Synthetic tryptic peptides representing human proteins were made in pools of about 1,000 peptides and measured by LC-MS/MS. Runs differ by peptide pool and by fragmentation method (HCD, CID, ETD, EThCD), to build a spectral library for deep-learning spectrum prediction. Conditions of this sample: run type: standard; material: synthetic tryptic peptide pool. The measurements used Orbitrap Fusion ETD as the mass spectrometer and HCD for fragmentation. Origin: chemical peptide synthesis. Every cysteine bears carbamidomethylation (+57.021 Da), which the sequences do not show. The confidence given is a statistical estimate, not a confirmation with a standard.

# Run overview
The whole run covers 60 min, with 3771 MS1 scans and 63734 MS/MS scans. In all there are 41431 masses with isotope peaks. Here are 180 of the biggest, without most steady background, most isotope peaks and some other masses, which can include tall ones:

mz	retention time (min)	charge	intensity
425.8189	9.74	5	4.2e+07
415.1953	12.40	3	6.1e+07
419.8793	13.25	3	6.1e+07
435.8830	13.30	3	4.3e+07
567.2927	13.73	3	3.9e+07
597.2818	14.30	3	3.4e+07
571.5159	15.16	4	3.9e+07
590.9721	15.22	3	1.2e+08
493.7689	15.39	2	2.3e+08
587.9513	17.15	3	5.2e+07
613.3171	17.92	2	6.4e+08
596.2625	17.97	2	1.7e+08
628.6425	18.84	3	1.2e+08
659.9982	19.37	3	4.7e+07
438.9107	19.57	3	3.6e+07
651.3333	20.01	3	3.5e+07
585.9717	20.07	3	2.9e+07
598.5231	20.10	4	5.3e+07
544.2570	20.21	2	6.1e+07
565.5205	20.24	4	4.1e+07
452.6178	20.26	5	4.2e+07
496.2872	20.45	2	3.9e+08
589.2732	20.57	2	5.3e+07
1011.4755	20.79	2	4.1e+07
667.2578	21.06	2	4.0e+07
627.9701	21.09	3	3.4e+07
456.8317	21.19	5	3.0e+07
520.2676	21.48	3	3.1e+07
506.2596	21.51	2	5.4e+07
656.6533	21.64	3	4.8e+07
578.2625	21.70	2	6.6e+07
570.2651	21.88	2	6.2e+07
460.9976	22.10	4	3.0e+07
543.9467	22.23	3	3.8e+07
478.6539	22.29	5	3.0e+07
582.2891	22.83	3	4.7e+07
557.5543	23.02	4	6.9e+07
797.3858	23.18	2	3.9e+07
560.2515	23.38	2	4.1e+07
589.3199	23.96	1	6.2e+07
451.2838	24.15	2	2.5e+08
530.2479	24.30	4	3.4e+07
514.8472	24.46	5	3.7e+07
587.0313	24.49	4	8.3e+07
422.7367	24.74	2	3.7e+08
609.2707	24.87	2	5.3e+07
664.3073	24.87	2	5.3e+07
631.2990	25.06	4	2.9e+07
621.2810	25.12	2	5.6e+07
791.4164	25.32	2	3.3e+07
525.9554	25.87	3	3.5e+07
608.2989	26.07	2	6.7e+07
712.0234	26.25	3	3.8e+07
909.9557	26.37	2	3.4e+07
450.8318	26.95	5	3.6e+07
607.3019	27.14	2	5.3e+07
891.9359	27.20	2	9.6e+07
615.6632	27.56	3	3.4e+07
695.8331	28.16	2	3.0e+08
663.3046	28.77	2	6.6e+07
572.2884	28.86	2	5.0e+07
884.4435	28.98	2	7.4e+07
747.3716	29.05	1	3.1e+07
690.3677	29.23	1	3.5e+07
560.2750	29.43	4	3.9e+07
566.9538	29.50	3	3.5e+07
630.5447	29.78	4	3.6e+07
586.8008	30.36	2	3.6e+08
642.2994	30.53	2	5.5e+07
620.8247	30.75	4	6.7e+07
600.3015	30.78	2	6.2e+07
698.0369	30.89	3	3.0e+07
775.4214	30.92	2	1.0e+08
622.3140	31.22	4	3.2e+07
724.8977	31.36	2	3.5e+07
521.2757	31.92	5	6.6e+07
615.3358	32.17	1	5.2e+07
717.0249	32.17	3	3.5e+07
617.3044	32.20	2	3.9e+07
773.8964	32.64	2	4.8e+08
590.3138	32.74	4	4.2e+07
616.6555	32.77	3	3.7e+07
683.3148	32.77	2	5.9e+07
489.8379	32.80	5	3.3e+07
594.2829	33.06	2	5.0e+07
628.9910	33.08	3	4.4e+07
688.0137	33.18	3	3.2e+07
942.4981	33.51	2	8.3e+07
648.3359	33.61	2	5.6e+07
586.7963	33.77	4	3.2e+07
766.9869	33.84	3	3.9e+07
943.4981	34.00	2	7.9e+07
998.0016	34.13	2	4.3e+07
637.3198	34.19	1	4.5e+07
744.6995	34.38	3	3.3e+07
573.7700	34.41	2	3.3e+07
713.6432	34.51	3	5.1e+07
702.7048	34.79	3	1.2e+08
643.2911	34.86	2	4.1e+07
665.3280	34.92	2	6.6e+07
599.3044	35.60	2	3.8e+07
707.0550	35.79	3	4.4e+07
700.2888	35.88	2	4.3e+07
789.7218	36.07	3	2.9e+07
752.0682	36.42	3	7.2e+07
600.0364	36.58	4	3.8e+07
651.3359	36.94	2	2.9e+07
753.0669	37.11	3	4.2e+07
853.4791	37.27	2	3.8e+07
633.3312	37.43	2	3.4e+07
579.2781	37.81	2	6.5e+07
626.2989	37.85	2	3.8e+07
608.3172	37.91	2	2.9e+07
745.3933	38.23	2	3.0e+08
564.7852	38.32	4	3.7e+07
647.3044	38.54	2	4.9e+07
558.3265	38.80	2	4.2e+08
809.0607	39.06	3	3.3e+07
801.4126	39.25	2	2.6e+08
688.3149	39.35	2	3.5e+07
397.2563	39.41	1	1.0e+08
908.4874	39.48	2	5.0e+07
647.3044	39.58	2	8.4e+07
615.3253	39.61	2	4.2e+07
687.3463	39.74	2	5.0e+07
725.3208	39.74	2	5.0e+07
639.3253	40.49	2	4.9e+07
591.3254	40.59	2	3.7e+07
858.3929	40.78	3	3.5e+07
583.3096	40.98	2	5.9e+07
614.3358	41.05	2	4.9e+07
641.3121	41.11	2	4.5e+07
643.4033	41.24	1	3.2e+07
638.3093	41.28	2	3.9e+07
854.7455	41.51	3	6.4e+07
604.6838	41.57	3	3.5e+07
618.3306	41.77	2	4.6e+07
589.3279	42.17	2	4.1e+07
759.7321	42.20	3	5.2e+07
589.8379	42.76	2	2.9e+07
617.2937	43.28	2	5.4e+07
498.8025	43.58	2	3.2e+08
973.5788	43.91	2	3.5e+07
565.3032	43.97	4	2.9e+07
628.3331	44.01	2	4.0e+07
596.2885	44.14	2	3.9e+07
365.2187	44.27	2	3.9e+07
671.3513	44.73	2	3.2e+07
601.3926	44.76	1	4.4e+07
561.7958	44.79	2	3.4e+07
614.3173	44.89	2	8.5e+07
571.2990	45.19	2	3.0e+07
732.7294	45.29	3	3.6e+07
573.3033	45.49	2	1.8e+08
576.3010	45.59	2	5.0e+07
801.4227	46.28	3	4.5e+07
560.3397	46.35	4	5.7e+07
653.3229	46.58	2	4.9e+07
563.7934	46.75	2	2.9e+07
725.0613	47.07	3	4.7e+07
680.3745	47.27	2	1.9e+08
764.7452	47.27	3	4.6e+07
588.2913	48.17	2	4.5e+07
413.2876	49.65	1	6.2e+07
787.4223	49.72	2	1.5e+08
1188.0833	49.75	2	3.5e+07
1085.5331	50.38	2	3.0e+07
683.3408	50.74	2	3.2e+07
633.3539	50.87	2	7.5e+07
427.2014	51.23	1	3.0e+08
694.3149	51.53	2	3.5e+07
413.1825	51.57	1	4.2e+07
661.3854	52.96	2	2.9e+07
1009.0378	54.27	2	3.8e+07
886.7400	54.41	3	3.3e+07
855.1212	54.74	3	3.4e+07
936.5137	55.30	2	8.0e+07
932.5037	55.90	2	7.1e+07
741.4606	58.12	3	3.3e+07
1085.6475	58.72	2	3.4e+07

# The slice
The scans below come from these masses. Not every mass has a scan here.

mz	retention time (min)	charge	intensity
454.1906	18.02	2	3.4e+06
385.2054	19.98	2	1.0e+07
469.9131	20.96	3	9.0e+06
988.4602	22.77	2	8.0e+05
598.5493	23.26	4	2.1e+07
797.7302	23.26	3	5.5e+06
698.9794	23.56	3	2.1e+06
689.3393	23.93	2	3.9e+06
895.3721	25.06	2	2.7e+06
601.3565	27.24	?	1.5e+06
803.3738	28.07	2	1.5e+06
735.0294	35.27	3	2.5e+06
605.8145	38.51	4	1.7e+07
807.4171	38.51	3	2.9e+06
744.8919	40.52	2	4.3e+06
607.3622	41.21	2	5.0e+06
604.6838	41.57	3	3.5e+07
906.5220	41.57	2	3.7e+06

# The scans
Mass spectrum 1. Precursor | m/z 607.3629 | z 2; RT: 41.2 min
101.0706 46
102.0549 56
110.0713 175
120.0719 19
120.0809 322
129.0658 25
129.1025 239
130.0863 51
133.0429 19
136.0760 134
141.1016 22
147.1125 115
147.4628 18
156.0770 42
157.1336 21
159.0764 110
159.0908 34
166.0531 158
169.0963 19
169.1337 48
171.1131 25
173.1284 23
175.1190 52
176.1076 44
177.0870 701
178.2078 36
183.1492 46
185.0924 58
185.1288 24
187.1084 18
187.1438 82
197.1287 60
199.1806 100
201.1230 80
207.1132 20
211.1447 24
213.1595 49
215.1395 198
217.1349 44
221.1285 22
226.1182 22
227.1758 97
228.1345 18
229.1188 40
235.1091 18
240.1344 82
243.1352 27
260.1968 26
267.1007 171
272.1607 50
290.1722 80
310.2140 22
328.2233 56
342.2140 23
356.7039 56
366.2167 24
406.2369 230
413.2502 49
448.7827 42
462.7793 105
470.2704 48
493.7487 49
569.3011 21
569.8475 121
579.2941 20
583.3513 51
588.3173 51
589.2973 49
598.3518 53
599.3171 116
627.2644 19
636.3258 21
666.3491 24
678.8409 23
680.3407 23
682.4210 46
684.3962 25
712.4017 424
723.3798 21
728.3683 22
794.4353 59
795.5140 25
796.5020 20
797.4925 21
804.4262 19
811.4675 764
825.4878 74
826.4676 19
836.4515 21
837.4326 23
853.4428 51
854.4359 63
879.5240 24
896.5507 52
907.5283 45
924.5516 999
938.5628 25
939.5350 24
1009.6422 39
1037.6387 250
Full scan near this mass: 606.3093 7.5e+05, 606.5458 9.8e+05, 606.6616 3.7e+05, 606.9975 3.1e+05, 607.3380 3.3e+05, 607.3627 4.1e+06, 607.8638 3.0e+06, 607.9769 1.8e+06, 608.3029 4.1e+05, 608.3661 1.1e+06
Hits:
  KNVAGEIVLITG (confidence 0.99)
Annotation: 924.5516 = b9 | 811.4675 = b8 | 177.0870 = y2 | 712.4017 = b7 | 1037.6387 = b10 | 406.2369 = b8++ | 215.1395 = int(IT) | 569.8475 = b11++ | 599.3171 = b6 | 159.0764 = y2-H2O | 462.7793 = b9++ | 199.1806 = int(LI-CO) | 227.1758 = int(LI) | 187.1438 = int(IT-CO) | 290.1722 = y3 | 197.1287 = int(IT-H2O) | 794.4353 = b8-NH3 | 102.0549 = immonium E | 356.7039 = b7++ | 328.2233 = int(LIT) | 598.3518 = p-H2O++ | 896.5507 = a9 | 272.1607 = y3-H2O | 413.2502 = b4 | 213.1595 = int(IV) | 470.2704 = b5 | 101.0706 = int(AG-CO) | 907.5283 = b9-NH3 | 1009.6422 = a10 | 243.1352 = int(EI) | 684.3962 = a7 | 129.0658 = int(AG) | 171.1131 = int(VA) | 342.2140 = b3 | 310.2140 = int(LIT-H2O) | 226.1182 = b2-NH3 | 228.1345 = int(VAG)

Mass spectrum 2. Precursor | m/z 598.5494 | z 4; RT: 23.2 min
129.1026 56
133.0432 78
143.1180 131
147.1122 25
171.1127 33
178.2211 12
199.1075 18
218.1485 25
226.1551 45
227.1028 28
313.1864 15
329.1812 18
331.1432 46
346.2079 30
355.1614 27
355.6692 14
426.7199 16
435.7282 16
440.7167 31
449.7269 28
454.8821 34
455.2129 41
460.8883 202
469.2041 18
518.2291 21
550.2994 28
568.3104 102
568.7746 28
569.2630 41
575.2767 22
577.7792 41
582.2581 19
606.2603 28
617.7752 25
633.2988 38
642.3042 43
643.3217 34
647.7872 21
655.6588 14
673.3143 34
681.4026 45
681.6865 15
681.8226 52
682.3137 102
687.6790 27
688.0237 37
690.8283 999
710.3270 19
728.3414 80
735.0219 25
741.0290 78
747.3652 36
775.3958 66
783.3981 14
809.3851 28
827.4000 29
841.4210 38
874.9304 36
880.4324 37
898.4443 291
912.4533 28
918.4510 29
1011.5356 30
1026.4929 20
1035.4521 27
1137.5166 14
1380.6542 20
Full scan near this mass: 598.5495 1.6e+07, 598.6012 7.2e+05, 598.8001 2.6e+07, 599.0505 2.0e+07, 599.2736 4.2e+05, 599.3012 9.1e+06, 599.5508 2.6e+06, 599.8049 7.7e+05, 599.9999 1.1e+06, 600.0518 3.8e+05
Hits:
  GICPKSPSAIPEQNHSLNDQAK (confidence 0.99)
Annotation: 690.8283 = y12++ | 898.4443 = b9 | 460.8883 = y12+++ | 143.1180 = a2 | 682.3137 = y12-NH3++ | 568.3104 = int(PKSPSA) | 133.0432 = immonium C(cam) | 741.0290 = y20+++ | 775.3958 = y7 | 129.1026 = y1-H2O | 681.8226 = y12-H2O++ | 331.1432 = b3 | 226.1551 = int(PK) | 642.3042 = y11++ | 577.7792 = y10++ | 569.2630 = y10-NH3++ | 633.2988 = y11-H2O++ | 880.4324 = b9-H2O | 688.0237 = y19+++ isotope | 747.3652 = y13++ | 874.9304 = y16++ | 643.3217 = b6 | 171.1127 = b2 | 440.7167 = b9-H2O++ | 346.2079 = y3 | 1011.5356 = b10 | 918.4510 = y17++ | 827.4000 = b8 | 809.3851 = b8-H2O | 568.7746 = y10-H2O++ | 912.4533 = y8 | 227.1028 = int(PE) | 449.7269 = b9++ | 606.2603 = int(PEQNH) | 355.1614 = int(PEQ) | 687.6790 = y19+++ | 147.1122 = y1 | 218.1485 = y2 | 575.2767 = y5 | 1026.4929 = y9 | 1380.6542 = y12 | 199.1075 = int(PE-CO) | 329.1812 = y3-NH3 | 469.2041 = int(PEQN) | 313.1864 = int(PKS) | 1137.5166 = y10-NH3

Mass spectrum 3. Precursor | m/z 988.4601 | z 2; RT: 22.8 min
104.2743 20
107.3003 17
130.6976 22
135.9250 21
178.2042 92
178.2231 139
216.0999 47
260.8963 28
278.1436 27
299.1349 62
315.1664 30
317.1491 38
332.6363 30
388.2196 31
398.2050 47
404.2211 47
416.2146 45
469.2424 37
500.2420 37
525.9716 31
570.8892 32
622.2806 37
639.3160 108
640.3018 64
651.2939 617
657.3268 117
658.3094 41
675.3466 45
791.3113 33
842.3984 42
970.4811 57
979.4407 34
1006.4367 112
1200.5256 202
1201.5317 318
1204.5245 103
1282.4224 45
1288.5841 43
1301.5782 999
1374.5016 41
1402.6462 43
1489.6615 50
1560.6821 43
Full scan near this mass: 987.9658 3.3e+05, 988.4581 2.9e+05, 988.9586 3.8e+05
Hits:
  TNTVASTPPTPTCEDAASR (confidence 0.99)
Annotation: 1301.5782 = y12 | 651.2939 = y12++ | 657.3268 = b7-H2O | 1006.4367 = y9 | 1204.5245 = y11 | 299.1349 = b3-H2O | 970.4811 = b10 | 1489.6615 = y14 | 398.2050 = b4-H2O | 404.2211 = y4 | 216.0999 = b2 | 416.2146 = b4 | 675.3466 = b7 | 1560.6821 = y15 | 1402.6462 = y13 | 658.3094 = b7-NH3 | 317.1491 = b3 | 469.2424 = b5-H2O | 979.4407 = p-H2O++ | 791.3113 = y7-NH3 | 388.2196 = a4 | 315.1664 = y3-H2O

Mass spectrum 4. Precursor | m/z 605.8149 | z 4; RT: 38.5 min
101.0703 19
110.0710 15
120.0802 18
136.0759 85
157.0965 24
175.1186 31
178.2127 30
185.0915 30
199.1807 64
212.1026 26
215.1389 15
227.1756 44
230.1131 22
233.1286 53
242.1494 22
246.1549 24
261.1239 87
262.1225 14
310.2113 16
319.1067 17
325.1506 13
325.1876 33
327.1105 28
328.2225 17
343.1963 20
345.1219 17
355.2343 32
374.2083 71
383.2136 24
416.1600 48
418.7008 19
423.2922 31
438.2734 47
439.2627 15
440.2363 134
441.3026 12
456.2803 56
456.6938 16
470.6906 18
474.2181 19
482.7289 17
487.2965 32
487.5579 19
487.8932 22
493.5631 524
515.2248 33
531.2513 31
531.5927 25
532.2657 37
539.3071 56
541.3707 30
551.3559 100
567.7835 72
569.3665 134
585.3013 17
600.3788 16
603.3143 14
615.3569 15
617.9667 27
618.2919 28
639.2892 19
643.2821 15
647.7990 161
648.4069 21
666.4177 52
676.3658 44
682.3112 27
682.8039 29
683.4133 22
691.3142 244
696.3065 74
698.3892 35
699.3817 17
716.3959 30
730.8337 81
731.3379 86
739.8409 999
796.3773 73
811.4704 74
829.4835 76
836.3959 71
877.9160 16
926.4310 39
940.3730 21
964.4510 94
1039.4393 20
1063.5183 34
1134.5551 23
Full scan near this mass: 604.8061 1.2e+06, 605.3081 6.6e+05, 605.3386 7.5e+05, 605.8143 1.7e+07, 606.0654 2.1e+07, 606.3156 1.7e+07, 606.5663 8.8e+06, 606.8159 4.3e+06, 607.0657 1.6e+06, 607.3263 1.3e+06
Hits:
  LLQTLPYLPSCAVQCHVGHAR (confidence 0.99)
Annotation: 739.8409 = y13++ | 493.5631 = y13+++ | 691.3142 = y12++ | 647.7990 = y11++ | 569.3665 = b5 | 440.2363 = y4 | 551.3559 = b5-H2O | 964.4510 = y8 | 261.1239 = int(PY) | 731.3379 = y13-H2O++ isotope | 136.0759 = immonium Y | 730.8337 = y13-H2O++ | 829.4835 = b7 | 811.4704 = b7-H2O | 796.3773 = y14++ | 567.7835 = y10++ | 836.3959 = y7 | 374.2083 = int(LPY) | 199.1807 = a2 | 456.2803 = b4 | 539.3071 = y5 | 233.1286 = int(PY-CO) | 666.4177 = b6 | 416.1600 = int(PSCA) | 438.2734 = b4-H2O | 676.3658 = y6 | 227.1756 = b2 | 926.4310 = y16++ | 532.2657 = y9++ | 1063.5183 = y9 | 325.1876 = int(LQT-H2O) | 515.2248 = int(PSCAV) | 355.2343 = b3 | 487.2965 = int(LPYL) | 531.2513 = y14+++ | 175.1186 = y1 | 185.0915 = int(PS) | 541.3707 = a5 | 682.8039 = y12-NH3++ | 618.2919 = y16+++ isotope | 327.1105 = int(PSC-H2O) | 617.9667 = y16+++ | 682.3112 = y12-H2O++ | 212.1026 = int(QT-H2O) | 531.5927 = y14+++ isotope | 157.0965 = int(VG) | 246.1549 = y2 | 383.2136 = y3 | 1134.5551 = y10 | 230.1131 = int(QT) | 242.1494 = int(LQ) | 648.4069 = b6-H2O | 343.1963 = int(LQT) | 639.2892 = y11-NH3++ | 101.0703 = immonium Q | 418.7008 = y7++ | 474.2181 = y8-NH3++ | 345.1219 = int(PSC) | 482.7289 = y8++ | 319.1067 = int(SCA) | 877.9160 = y15++ | 643.2821 = int(PSCAVQ) | 215.1389 = int(TL) | 110.0710 = immonium H | 262.1225 = int(PY) isotope

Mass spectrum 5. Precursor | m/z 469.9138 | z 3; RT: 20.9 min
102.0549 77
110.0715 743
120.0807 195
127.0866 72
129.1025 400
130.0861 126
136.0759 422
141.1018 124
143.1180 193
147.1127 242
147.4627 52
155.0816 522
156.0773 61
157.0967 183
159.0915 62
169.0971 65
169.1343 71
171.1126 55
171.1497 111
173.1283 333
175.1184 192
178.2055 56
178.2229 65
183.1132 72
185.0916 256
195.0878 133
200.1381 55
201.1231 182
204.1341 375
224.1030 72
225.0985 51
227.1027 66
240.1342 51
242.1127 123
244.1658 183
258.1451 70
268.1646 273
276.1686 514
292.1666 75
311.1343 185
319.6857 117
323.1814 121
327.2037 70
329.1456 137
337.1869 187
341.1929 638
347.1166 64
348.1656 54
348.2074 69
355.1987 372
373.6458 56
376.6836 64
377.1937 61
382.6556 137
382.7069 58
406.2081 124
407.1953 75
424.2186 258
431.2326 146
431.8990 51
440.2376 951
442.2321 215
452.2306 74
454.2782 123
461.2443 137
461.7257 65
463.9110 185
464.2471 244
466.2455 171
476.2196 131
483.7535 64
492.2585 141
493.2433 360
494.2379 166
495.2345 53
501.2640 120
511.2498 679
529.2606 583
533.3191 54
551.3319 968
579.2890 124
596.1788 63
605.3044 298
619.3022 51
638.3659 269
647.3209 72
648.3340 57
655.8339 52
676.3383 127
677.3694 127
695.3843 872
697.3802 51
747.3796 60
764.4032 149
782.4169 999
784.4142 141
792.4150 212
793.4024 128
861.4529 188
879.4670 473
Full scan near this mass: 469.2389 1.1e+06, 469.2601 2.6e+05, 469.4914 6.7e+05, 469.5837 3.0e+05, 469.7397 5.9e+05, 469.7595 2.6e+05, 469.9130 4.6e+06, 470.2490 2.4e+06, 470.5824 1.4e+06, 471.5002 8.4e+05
Hits:
  PGLSSSPSGSPLHGK (confidence 0.99)
Annotation: 782.4169 = y8 | 551.3319 = y5 | 440.2376 = y9++ | 695.3843 = y7 | 110.0715 = immonium H | 511.2498 = b6-H2O | 341.1929 = y3 | 529.2606 = b6 | 155.0816 = b2 | 276.1686 = y5++ | 879.4670 = y9 | 129.1025 = y1-H2O | 204.1341 = y2 | 355.1987 = b4 | 173.1283 = int(LS-CO) | 268.1646 = b3 | 638.3659 = y6 | 424.2186 = b5-H2O | 185.0916 = int(SP) | 464.2471 = p-H2O+++ isotope | 147.1127 = y1 | 442.2321 = b5 | 143.1180 = int(GL-CO) | 861.4529 = y9-H2O | 337.1869 = b4-H2O | 463.9110 = p-H2O+++ | 157.0967 = int(SP-CO) | 201.1231 = int(LS) | 764.4032 = y8-H2O | 431.2326 = y9-H2O++ | 329.1456 = int(SPSG) | 195.0878 = int(HG) | 677.3694 = y7-H2O | 130.0861 = y1-NH3 | 454.2782 = y4 | 242.1127 = int(PSG) | 323.1814 = y3-H2O | 501.2640 = a6 | 319.6857 = y6++ | 647.3209 = y14-NH3++ | 183.1132 = int(LS-H2O) | 127.0866 = a2 | 224.1030 = int(PSG-H2O) | 327.2037 = a4 | 258.1451 = int(GLS) | 348.2074 = int(PLH) | 483.7535 = y10++ | 382.7069 = y8-H2O++ | 171.1126 = int(GL) | 655.8339 = y14++ | 240.1342 = int(GLS-H2O)

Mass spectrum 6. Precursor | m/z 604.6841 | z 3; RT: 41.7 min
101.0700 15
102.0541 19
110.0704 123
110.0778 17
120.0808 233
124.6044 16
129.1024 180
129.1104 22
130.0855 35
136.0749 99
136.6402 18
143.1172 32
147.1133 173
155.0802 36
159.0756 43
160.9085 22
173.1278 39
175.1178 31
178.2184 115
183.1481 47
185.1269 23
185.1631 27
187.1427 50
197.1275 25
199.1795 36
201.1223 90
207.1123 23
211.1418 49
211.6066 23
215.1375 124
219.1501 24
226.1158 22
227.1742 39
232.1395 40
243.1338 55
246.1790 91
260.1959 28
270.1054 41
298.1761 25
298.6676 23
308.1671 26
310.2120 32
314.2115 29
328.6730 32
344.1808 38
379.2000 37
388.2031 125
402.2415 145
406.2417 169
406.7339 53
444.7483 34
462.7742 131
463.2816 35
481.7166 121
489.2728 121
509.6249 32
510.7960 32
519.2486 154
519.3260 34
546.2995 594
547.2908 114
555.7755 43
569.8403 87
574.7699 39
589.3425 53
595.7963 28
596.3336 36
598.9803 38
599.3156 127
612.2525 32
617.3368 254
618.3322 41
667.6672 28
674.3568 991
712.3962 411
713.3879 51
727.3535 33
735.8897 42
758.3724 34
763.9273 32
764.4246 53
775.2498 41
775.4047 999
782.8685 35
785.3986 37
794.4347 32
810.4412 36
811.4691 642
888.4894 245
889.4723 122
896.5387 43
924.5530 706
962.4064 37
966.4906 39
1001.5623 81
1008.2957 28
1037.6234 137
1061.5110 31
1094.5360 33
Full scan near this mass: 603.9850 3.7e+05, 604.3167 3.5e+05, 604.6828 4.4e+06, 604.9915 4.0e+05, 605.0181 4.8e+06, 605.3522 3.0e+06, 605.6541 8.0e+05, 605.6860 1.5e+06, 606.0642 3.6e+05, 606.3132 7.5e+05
Compared with scan 1, this peptide measures about 598.32 Da heavier. Shared peaks include that scan's b6, b7, b8, b8++, b9, b9++, b10 and b11++. Moved by the same mass: that scan's y2 to 775.4047 (y9 here), y3 to 888.4894 (y10 here).
Hits:
  KNVAGEIVLITGAGSGLGR (confidence 0.99)
Annotation: 775.4047 = y9 | 674.3568 = y8 | 924.5530 = b9 | 811.4691 = b8 | 546.2995 = y6 | 712.3962 = b7 | 617.3368 = y7 | 888.4894 = y10 | 406.2417 = b8++ | 402.2415 = y4 | 1037.6234 = b10 | 462.7742 = b9++ | 599.3156 = b6 | 388.2031 = y9++ | 215.1375 = int(IT) | 489.2728 = y5 | 569.8403 = b11++ | 1001.5623 = y11 | 243.1338 = int(EI) | 589.3425 = b12-H2O++ | 713.3879 = b7 isotope | 187.1427 = int(IT-CO) | 159.0756 = int(TG) | 618.3322 = y7 isotope | 232.1395 = y2 | 227.1742 = int(LI) | 379.2000 = y9-H2O++ | 810.4412 = b18-H2O++ | 199.1795 = int(LI-CO) | 463.2816 = b9++ isotope | 758.3724 = y9-NH3 | 444.7483 = y10++ | 519.3260 = b10++ | 794.4347 = b8-NH3 | 510.7960 = b10-NH3++ | 328.6730 = y8-H2O++ | 175.1178 = y1 | 314.2115 = a3 | 197.1275 = int(IT-H2O) | 129.1104 = immonium R | 226.1158 = b2-NH3 | 102.0541 = immonium E

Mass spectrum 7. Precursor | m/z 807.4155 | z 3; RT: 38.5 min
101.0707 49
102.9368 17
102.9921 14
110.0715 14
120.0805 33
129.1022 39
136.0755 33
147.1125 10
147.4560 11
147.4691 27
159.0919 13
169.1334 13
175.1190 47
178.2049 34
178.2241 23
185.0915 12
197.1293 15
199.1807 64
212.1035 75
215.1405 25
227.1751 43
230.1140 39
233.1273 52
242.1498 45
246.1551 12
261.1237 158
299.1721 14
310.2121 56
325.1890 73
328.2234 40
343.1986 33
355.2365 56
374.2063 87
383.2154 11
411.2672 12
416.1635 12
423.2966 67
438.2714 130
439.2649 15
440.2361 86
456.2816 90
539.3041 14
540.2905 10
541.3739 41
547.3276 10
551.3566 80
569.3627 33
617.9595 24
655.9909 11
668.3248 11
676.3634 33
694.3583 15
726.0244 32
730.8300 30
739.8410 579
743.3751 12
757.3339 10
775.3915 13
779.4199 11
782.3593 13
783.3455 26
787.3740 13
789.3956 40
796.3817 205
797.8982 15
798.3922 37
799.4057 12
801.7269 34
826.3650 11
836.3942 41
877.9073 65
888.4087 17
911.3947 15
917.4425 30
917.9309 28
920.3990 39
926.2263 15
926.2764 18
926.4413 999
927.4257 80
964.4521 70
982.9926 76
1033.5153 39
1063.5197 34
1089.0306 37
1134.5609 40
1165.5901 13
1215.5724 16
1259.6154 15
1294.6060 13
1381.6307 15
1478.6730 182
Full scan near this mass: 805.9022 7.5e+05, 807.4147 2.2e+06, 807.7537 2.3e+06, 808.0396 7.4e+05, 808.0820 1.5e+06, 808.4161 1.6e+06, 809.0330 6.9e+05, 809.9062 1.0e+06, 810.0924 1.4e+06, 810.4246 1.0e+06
The same neutral mass as scan 4, in a different charge state and at about the same time. Shared peaks include that scan's y7, y8, y9, y10, y13++, y14++, y15++ and y16++.
Hits:
  LLQTLPYLPSCAVQCHVGHAR (confidence 0.99)
Annotation: 926.4413 = y16++ | 739.8410 = y13++ | 796.3817 = y14++ | 1478.6730 = y13 | 261.1237 = int(PY) | 438.2714 = b4-H2O | 456.2816 = b4 | 374.2063 = int(LPY) | 440.2361 = y4 | 551.3566 = b5-H2O | 212.1035 = int(QT-H2O) | 325.1890 = int(LQT-H2O) | 964.4521 = y8 | 877.9073 = y15++ | 199.1807 = a2 | 355.2365 = b3 | 233.1273 = int(PY-CO) | 101.0707 = immonium Q | 175.1190 = y1 | 242.1498 = int(LQ) | 227.1751 = b2 | 541.3739 = a5 | 836.3942 = y7 | 1134.5609 = y10 | 230.1140 = int(QT) | 1033.5153 = y18++ | 1089.0306 = y19-NH3++ | 1063.5197 = y9 | 136.0755 = immonium Y | 569.3627 = b5 | 343.1986 = int(LQT) | 676.3634 = y6 | 730.8300 = y13-H2O++ | 917.4425 = y16-H2O++ | 917.9309 = y16-NH3++ | 215.1405 = int(TL) | 197.1293 = int(TL-H2O) | 1381.6307 = y12 | 110.0715 = immonium H | 539.3041 = y5 | 299.1721 = int(AVQ) | 787.3740 = y14-H2O++ | 246.1551 = y2 | 185.0915 = int(PS) | 416.1635 = int(PSCA) | 383.2154 = y3

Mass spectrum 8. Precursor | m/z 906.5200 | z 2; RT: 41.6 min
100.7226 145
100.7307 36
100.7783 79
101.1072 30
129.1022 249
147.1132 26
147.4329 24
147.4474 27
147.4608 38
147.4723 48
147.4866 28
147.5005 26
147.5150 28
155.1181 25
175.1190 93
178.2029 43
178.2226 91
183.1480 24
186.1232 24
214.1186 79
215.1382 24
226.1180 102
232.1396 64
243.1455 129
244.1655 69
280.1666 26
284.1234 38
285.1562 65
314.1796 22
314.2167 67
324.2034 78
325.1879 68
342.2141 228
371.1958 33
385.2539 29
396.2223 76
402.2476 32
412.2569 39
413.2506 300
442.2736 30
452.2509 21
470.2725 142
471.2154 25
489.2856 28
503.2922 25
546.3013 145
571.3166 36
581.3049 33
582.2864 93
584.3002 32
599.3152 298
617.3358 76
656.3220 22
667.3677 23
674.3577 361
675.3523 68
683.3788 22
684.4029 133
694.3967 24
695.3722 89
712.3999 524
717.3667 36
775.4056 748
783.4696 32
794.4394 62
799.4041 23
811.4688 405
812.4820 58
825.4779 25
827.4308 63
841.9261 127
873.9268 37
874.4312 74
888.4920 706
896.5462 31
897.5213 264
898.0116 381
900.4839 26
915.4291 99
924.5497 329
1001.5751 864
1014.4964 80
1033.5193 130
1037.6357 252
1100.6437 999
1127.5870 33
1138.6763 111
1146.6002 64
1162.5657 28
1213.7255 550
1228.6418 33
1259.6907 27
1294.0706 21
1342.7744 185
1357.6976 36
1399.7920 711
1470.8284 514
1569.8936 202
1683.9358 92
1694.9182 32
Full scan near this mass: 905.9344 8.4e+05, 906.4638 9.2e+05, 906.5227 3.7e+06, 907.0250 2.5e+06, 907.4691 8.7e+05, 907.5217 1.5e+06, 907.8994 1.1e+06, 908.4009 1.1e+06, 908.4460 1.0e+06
The same neutral mass as scan 6, in a different charge state and at about the same time. The peaks in common include scan 6's y2, y4, y6, y7, y8, y9, y10 and y11.
Hits:
  KNVAGEIVLITGAGSGLGR (confidence 0.99)
Annotation: 1100.6437 = y12 | 1001.5751 = y11 | 775.4056 = y9 | 1399.7920 = y15 | 888.4920 = y10 | 1213.7255 = y13 | 712.3999 = b7 | 1470.8284 = y16 | 811.4688 = b8 | 898.0116 = p-NH3++ | 674.3577 = y8 | 924.5497 = b9 | 413.2506 = b4 | 599.3152 = b6 | 897.5213 = p-H2O++ | 1037.6357 = b10 | 342.2141 = b3 | 1569.8936 = y17 | 1342.7744 = y14 | 546.3013 = y6 | 470.2725 = b5 | 684.4029 = a7 | 243.1455 = b2 | 1138.6763 = b11 | 226.1180 = b2-NH3 | 175.1190 = y1 | 582.2864 = b6-NH3 | 1683.9358 = y18 | 695.3722 = b7-NH3 | 214.1186 = int(NV) | 324.2034 = b3-H2O | 396.2223 = b4-NH3 | 617.3358 = y7 | 325.1879 = b3-NH3 | 675.3523 = y8 isotope | 314.2167 = a3 | 285.1562 = int(NVA) | 232.1396 = y2 | 794.4394 = b8-NH3 | 812.4820 = b8 isotope | 571.3166 = a6 | 581.3049 = b6-H2O | 371.1958 = int(AGEI) | 402.2476 = y4 | 783.4696 = a8 | 896.5462 = a9 | 101.1072 = a1 | 442.2736 = a5 | 385.2539 = a4 | 186.1232 = int(NV-CO) | 215.1382 = int(IT)

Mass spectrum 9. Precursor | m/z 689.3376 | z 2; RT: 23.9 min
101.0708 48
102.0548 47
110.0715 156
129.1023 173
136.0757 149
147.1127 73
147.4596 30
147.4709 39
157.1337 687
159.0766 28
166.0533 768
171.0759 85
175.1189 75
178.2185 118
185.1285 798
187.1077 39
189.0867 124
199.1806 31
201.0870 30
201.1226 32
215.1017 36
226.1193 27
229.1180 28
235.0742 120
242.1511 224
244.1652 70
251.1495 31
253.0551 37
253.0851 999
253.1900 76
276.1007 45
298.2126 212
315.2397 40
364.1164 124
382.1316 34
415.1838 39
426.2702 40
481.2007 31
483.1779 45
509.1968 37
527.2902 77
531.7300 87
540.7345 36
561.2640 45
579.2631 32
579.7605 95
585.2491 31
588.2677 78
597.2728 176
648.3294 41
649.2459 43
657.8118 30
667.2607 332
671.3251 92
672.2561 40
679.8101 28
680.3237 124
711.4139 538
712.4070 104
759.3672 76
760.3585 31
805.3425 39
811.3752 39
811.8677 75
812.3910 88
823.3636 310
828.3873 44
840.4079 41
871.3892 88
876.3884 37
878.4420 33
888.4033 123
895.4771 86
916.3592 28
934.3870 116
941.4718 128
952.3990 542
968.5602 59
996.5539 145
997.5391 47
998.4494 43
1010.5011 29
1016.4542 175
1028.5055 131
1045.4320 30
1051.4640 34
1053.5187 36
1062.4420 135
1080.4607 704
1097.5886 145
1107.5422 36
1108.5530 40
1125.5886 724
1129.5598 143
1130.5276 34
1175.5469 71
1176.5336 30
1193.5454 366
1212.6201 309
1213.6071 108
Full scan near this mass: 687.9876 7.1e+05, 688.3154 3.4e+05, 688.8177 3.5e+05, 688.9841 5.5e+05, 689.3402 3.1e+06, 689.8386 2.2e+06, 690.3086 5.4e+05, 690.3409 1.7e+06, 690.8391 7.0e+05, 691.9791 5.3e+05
Hits:
  ALLQERPSTESM(+15.99) (confidence 0.99)
Annotation: 253.0851 = y2 | 185.1285 = b2 | 166.0533 = y1 | 1125.5886 = b10 | 1080.4607 = y9 | 157.1337 = a2 | 952.3990 = y8 | 711.4139 = b6 | 1193.5454 = y10 | 667.2607 = y6 | 823.3636 = y7 | 1212.6201 = b11 | 242.1511 = int(LQ) | 298.2126 = b3 | 597.2728 = y10++ | 1016.4542 = y9-CH4SO | 996.5539 = b9 | 1097.5886 = a10 | 1129.5598 = y10-CH4SO | 1062.4420 = y9-H2O | 364.1164 = y3-H2O | 189.0867 = y2-CH4SO | 888.4033 = y8-CH4SO | 235.0742 = y2-H2O | 934.3870 = y8-H2O | 1213.6071 = b11 isotope | 712.4070 = b6 isotope | 531.7300 = y9-H2O++ | 588.2677 = y10-H2O++ | 527.2902 = int(LQER) | 759.3672 = y7-CH4SO | 968.5602 = a9 | 101.0708 = immonium Q | 102.0548 = immonium E | 483.1779 = y4 | 649.2459 = y6-H2O | 1108.5530 = b10-NH3 | 426.2702 = b4 | 415.1838 = int(PSTE) | 805.3425 = y7-H2O | 540.7345 = y9++ | 382.1316 = y3 | 760.3585 = y7-CH4SO isotope

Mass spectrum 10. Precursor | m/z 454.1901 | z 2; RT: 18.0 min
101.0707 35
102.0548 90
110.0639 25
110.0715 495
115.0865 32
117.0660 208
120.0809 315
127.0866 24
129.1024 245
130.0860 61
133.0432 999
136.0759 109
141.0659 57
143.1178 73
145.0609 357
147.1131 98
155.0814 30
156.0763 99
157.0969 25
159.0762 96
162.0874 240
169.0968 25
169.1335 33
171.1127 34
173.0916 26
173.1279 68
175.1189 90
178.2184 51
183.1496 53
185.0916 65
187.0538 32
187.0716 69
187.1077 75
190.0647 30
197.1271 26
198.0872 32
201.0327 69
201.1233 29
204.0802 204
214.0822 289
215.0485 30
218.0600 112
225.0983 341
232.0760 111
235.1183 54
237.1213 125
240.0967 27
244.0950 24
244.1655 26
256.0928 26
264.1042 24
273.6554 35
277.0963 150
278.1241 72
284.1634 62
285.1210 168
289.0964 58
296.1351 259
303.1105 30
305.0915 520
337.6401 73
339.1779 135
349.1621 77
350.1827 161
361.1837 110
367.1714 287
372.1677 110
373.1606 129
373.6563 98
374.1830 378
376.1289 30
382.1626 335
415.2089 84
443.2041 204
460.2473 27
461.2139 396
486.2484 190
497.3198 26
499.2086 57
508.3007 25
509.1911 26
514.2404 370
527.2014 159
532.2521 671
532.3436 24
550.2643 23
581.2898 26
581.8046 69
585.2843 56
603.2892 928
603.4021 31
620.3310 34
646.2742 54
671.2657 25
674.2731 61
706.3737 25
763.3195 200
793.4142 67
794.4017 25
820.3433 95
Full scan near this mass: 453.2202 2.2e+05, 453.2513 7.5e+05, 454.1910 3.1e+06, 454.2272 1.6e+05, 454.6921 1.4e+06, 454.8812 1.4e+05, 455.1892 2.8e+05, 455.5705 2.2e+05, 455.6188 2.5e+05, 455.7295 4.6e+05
Hits:
  SGCAASHFA (confidence 0.99)
Annotation: 133.0432 = immonium C(cam) | 603.2892 = y6 | 532.2521 = y5 | 305.0915 = b3 | 110.0715 = immonium H | 461.2139 = y4 | 374.1830 = y3 | 514.2404 = y5-H2O | 145.0609 = b2 | 225.0983 = int(SH) | 382.1626 = y7++ | 120.0809 = immonium F | 367.1714 = int(AASH) | 296.1351 = int(ASH) | 117.0660 = a2 | 204.0802 = int(CA-CO) | 443.2041 = y4-H2O | 763.3195 = y7 | 277.0963 = a3 | 373.1606 = y7-H2O++ | 237.1213 = y2 | 218.0600 = int(GC) | 232.0760 = int(CA) | 372.1677 = int(SHF) | 373.6563 = y7-H2O++ isotope | 159.0762 = int(AS) | 820.3433 = y8 | 278.1241 = int(ASH-H2O) | 289.0964 = int(GCA) | 141.0659 = int(AS-H2O) | 585.2843 = y6-H2O | 190.0647 = int(GC-CO) | 303.1105 = int(CAA) | 376.1289 = b4

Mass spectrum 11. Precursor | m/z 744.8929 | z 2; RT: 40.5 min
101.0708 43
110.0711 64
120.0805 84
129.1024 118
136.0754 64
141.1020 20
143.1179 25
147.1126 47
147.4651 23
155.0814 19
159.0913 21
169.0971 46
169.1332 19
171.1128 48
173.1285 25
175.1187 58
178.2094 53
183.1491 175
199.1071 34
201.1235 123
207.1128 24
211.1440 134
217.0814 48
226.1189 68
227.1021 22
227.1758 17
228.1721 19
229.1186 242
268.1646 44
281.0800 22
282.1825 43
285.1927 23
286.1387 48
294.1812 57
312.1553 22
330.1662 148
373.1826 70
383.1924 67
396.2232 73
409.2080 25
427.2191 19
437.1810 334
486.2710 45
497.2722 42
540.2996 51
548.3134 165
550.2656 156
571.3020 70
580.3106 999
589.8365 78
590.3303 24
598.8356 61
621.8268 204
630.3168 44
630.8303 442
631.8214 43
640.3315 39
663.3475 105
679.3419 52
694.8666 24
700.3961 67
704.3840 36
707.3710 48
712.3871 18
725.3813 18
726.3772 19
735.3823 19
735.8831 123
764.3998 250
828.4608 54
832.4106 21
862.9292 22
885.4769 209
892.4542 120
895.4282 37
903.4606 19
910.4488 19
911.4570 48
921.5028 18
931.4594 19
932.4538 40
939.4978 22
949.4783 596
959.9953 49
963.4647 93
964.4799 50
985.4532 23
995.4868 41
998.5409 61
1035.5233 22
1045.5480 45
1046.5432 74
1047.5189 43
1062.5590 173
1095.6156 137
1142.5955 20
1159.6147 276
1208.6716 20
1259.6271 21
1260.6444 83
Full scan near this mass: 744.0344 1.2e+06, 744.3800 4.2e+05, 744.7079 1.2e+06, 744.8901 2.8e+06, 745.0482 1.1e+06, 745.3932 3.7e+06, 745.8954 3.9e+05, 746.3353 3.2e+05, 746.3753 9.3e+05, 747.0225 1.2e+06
Hits:
  LDTPLGQTLIRM(+15.99)D (confidence 0.99)
Annotation: 580.3106 = y10++ | 949.4783 = y8 | 630.8303 = y11++ | 437.1810 = y3 | 1159.6147 = y10 | 764.3998 = y6 | 229.1186 = b2 | 885.4769 = y8-CH4SO | 621.8268 = y11-H2O++ | 183.1491 = int(PL-CO) | 1062.5590 = y9 | 548.3134 = y10-CH4SO++ | 550.2656 = y4 | 330.1662 = b3 | 1095.6156 = y10-CH4SO | 211.1440 = int(PL) | 201.1235 = a2 | 735.8831 = p-H2O++ | 892.4542 = y7 | 663.3475 = y5 | 396.2232 = int(PLGQ) | 373.1826 = y3-CH4SO | 571.3020 = y10-H2O++ | 700.3961 = y6-CH4SO | 598.8356 = y11-CH4SO++ | 828.4608 = y7-CH4SO | 679.3419 = y12-H2O++ | 540.2996 = b5 | 707.3710 = b7-H2O | 217.0814 = y2-CH4SO | 171.1128 = int(LG) | 486.2710 = y4-CH4SO | 268.1646 = int(PLG) | 101.0708 = immonium Q | 497.2722 = int(PLGQT) | 932.4538 = y8-NH3 | 199.1071 = int(TP) | 409.2080 = b4-H2O | 143.1179 = int(LG-CO) | 281.0800 = y2 | 312.1553 = b3-H2O | 1142.5955 = y10-NH3 | 931.4594 = y8-H2O | 427.2191 = b4 | 921.5028 = b9-H2O | 725.3813 = b7 | 227.1758 = int(LI)

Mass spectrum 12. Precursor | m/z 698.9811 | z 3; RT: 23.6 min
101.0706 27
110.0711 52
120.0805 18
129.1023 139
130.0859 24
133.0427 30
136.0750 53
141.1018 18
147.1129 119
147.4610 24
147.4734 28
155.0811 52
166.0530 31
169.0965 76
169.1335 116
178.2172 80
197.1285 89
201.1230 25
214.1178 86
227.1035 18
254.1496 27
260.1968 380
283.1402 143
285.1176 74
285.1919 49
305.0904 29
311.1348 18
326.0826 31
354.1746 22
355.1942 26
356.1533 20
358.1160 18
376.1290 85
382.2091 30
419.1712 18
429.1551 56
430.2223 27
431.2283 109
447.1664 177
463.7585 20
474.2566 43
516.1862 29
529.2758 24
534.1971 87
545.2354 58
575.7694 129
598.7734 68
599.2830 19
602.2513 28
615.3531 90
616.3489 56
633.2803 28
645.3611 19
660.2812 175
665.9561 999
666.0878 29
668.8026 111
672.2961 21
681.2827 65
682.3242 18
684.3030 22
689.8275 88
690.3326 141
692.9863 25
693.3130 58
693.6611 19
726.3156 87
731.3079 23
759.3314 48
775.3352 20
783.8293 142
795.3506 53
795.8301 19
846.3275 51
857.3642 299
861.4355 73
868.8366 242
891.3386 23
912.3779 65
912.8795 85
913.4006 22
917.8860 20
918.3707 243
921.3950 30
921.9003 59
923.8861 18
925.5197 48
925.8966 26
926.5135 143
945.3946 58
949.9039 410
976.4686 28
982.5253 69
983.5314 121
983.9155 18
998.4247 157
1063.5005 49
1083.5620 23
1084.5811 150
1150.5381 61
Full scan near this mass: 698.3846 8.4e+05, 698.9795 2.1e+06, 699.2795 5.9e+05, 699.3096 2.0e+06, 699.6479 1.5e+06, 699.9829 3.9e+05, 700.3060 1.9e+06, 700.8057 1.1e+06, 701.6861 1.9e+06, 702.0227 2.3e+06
Hits:
  VPGQFDDADSSDSENRDLK (confidence 0.99)
Annotation: 665.9561 = y18+++ | 949.9039 = y17++ | 260.1968 = y2 | 857.3642 = y15++ | 918.3707 = b17++ | 998.4247 = y18++ | 283.1402 = int(PGQ) | 783.8293 = y14++ | 129.1023 = y1-H2O | 575.7694 = y10++ | 147.1129 = y1 | 169.1335 = a2 | 668.8026 = y12++ | 431.2283 = y7++ | 197.1285 = b2 | 726.3156 = y13++ | 912.8795 = y16-NH3++ | 861.4355 = y7 | 1150.5381 = y10 | 921.9003 = y16++ isotope | 545.2354 = int(PGQFD) | 945.3946 = b9 | 155.0811 = int(PG) | 1063.5005 = y9 | 759.3314 = b7 | 382.2091 = b4 | 921.3950 = y16++ | 976.4686 = y8 | 633.2803 = y11++ | 254.1496 = b3 | 101.0706 = immonium Q | 130.0859 = y1-NH3 | 529.2758 = b5 | 645.3611 = y5 | 120.0805 = immonium F

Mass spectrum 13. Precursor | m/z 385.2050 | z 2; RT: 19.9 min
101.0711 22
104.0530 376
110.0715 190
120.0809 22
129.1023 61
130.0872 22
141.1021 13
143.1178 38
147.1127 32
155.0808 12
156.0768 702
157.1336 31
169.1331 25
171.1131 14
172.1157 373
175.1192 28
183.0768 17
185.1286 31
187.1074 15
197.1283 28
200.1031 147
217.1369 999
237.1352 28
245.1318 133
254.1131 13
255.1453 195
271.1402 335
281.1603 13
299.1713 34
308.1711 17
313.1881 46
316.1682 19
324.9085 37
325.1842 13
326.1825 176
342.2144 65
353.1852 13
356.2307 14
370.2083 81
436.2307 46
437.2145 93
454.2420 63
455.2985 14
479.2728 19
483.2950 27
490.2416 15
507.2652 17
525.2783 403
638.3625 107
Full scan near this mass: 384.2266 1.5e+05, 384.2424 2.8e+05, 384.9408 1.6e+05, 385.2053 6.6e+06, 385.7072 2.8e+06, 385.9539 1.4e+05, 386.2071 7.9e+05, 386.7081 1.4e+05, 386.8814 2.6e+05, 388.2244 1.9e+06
Hits:
  MLAQAVH (confidence 0.99)
Annotation: 217.1369 = a2 | 156.0768 = y1 | 525.2783 = y5 | 104.0530 = immonium M | 271.1402 = int(AQA) | 255.1453 = y2 | 110.0715 = immonium H | 326.1825 = y3 | 200.1031 = int(AQ) | 245.1318 = b2 | 638.3625 = y6 | 437.2145 = y4-NH3 | 370.2083 = int(AQAV) | 454.2420 = y4 | 436.2307 = y4-H2O | 313.1881 = int(LAQ) | 143.1178 = int(AV-CO) | 299.1713 = int(QAV) | 157.1336 = int(LA-CO) | 185.1286 = int(LA) | 237.1352 = y2-H2O | 101.0711 = immonium Q | 316.1682 = b3 | 308.1711 = y3-H2O | 171.1131 = int(AV)

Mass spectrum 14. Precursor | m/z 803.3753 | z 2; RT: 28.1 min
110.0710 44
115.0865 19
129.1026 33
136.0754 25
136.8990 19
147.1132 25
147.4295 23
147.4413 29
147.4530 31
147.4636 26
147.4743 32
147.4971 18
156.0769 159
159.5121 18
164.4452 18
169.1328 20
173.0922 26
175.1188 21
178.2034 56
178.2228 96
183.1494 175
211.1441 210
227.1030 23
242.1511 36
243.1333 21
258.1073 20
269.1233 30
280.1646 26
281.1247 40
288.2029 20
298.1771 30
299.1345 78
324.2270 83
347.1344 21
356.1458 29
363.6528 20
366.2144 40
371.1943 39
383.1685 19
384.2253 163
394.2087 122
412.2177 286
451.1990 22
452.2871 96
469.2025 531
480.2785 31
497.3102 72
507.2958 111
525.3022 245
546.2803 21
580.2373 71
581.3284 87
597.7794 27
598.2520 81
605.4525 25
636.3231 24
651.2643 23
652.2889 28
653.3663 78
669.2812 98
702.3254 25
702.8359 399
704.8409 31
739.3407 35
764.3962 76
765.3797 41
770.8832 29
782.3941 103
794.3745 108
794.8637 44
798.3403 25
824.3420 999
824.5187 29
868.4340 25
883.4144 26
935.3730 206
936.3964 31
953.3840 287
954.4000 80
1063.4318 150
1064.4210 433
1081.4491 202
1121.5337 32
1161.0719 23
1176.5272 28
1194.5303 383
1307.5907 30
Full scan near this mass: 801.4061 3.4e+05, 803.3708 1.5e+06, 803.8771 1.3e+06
Hits:
  GGSPIIQEPEEPSEH (confidence 0.99)
Annotation: 824.3420 = y7 | 469.2025 = y4 | 1064.4210 = y9-NH3 | 702.8359 = y12++ | 1194.5303 = y10 | 953.3840 = y8 | 412.2177 = b5 | 525.3022 = b6 | 211.1441 = int(PI) | 935.3730 = y8-H2O | 1081.4491 = y9 | 183.1494 = int(PI-CO) | 384.2253 = a5 | 156.0769 = y1 | 1063.4318 = y9-H2O | 394.2087 = b5-H2O | 507.2958 = b6-H2O | 794.3745 = p-H2O++ | 782.3941 = b8 | 669.2812 = int(PEEPSE) | 452.2871 = int(PIIQ) | 581.3284 = int(PIIQE) | 324.2270 = int(PII) | 598.2520 = y5 | 954.4000 = y8 isotope | 653.3663 = b7 | 299.1345 = b4 | 764.3962 = b8-H2O | 497.3102 = a6 | 580.2373 = y5-H2O | 110.0710 = immonium H | 794.8637 = p-NH3++ | 765.3797 = b8-NH3 | 281.1247 = b4-H2O | 371.1943 = int(IQE) | 242.1511 = int(IQ) | 298.1771 = int(SPI) | 1307.5907 = y11 | 356.1458 = int(EPE) | 1176.5272 = y10-H2O | 597.7794 = y10++ | 280.1646 = int(SPI-H2O) | 636.3231 = b7-NH3 | 227.1030 = int(EP) | 451.1990 = y4-H2O | 258.1073 = int(QE)

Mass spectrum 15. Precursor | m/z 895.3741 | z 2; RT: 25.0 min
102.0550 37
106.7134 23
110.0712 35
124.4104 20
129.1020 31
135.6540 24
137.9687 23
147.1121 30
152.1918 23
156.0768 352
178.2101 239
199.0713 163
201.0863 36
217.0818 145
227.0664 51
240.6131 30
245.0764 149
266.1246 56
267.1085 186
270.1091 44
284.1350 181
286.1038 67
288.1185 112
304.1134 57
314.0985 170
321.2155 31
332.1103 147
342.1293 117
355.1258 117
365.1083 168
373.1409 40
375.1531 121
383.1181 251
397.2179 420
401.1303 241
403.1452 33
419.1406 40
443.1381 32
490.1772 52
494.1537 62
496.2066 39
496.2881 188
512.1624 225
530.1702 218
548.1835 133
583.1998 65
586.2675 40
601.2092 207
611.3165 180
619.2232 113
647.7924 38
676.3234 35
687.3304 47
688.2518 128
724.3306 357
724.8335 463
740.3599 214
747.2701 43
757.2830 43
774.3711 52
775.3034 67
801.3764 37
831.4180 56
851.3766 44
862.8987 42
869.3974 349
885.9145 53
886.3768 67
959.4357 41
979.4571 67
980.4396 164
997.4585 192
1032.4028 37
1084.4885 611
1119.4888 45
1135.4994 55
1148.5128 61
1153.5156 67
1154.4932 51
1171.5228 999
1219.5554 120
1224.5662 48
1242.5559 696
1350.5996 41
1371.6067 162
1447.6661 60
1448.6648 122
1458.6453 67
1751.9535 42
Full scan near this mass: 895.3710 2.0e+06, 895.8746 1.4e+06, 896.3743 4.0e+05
Hits:
  EDSSEASSQEEDVLQH (confidence 0.99)
Annotation: 1171.5228 = y10 | 1242.5559 = y11 | 1084.4885 = y9 | 397.2179 = y3 | 156.0768 = y1 | 869.3974 = y7 | 401.1303 = b4-H2O | 530.1702 = b5-H2O | 740.3599 = y6 | 601.2092 = b6-H2O | 997.4585 = y8 | 496.2881 = y4 | 267.1085 = y2-NH3 | 284.1350 = y2 | 611.3165 = y5 | 314.0985 = b3-H2O | 980.4396 = y8-NH3 | 1371.6067 = y12 | 245.0764 = b2 | 332.1103 = b3 | 217.0818 = a2 | 548.1835 = b5 | 688.2518 = b7-H2O | 375.1531 = int(SSEA) | 619.2232 = b6 | 288.1185 = int(SEA) | 1153.5156 = y10-H2O | 886.3768 = p-H2O++ | 979.4571 = y8-H2O | 1458.6453 = y13 | 304.1134 = a3 | 266.1246 = y2-H2O | 227.0664 = b2-H2O | 1154.4932 = y10-NH3 | 1224.5662 = y11-H2O | 851.3766 = y7-H2O | 270.1091 = int(SEA-H2O) | 419.1406 = b4 | 586.2675 = y10++ | 102.0550 = a1 | 201.0863 = int(EA) | 110.0712 = immonium H

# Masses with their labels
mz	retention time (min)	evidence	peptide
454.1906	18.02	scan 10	SGCAASHFA
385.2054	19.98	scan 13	MLAQAVH
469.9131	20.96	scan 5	PGLSSSPSGSPLHGK
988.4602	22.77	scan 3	TNTVASTPPTPTCEDAASR
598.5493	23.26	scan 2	GICPKSPSAIPEQNHSLNDQAK
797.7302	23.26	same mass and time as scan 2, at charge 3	GICPKSPSAIPEQNHSLNDQAK
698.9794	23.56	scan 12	VPGQFDDADSSDSENRDLK
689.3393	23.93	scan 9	ALLQERPSTESM(+15.99)
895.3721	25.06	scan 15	EDSSEASSQEEDVLQH
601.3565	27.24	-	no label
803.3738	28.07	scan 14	GGSPIIQEPEEPSEH
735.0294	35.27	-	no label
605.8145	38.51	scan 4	LLQTLPYLPSCAVQCHVGHAR
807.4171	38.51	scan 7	LLQTLPYLPSCAVQCHVGHAR
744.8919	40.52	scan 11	LDTPLGQTLIRM(+15.99)D
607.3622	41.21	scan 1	KNVAGEIVLITG
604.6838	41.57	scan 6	KNVAGEIVLITGAGSGLGR
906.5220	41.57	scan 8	KNVAGEIVLITGAGSGLGR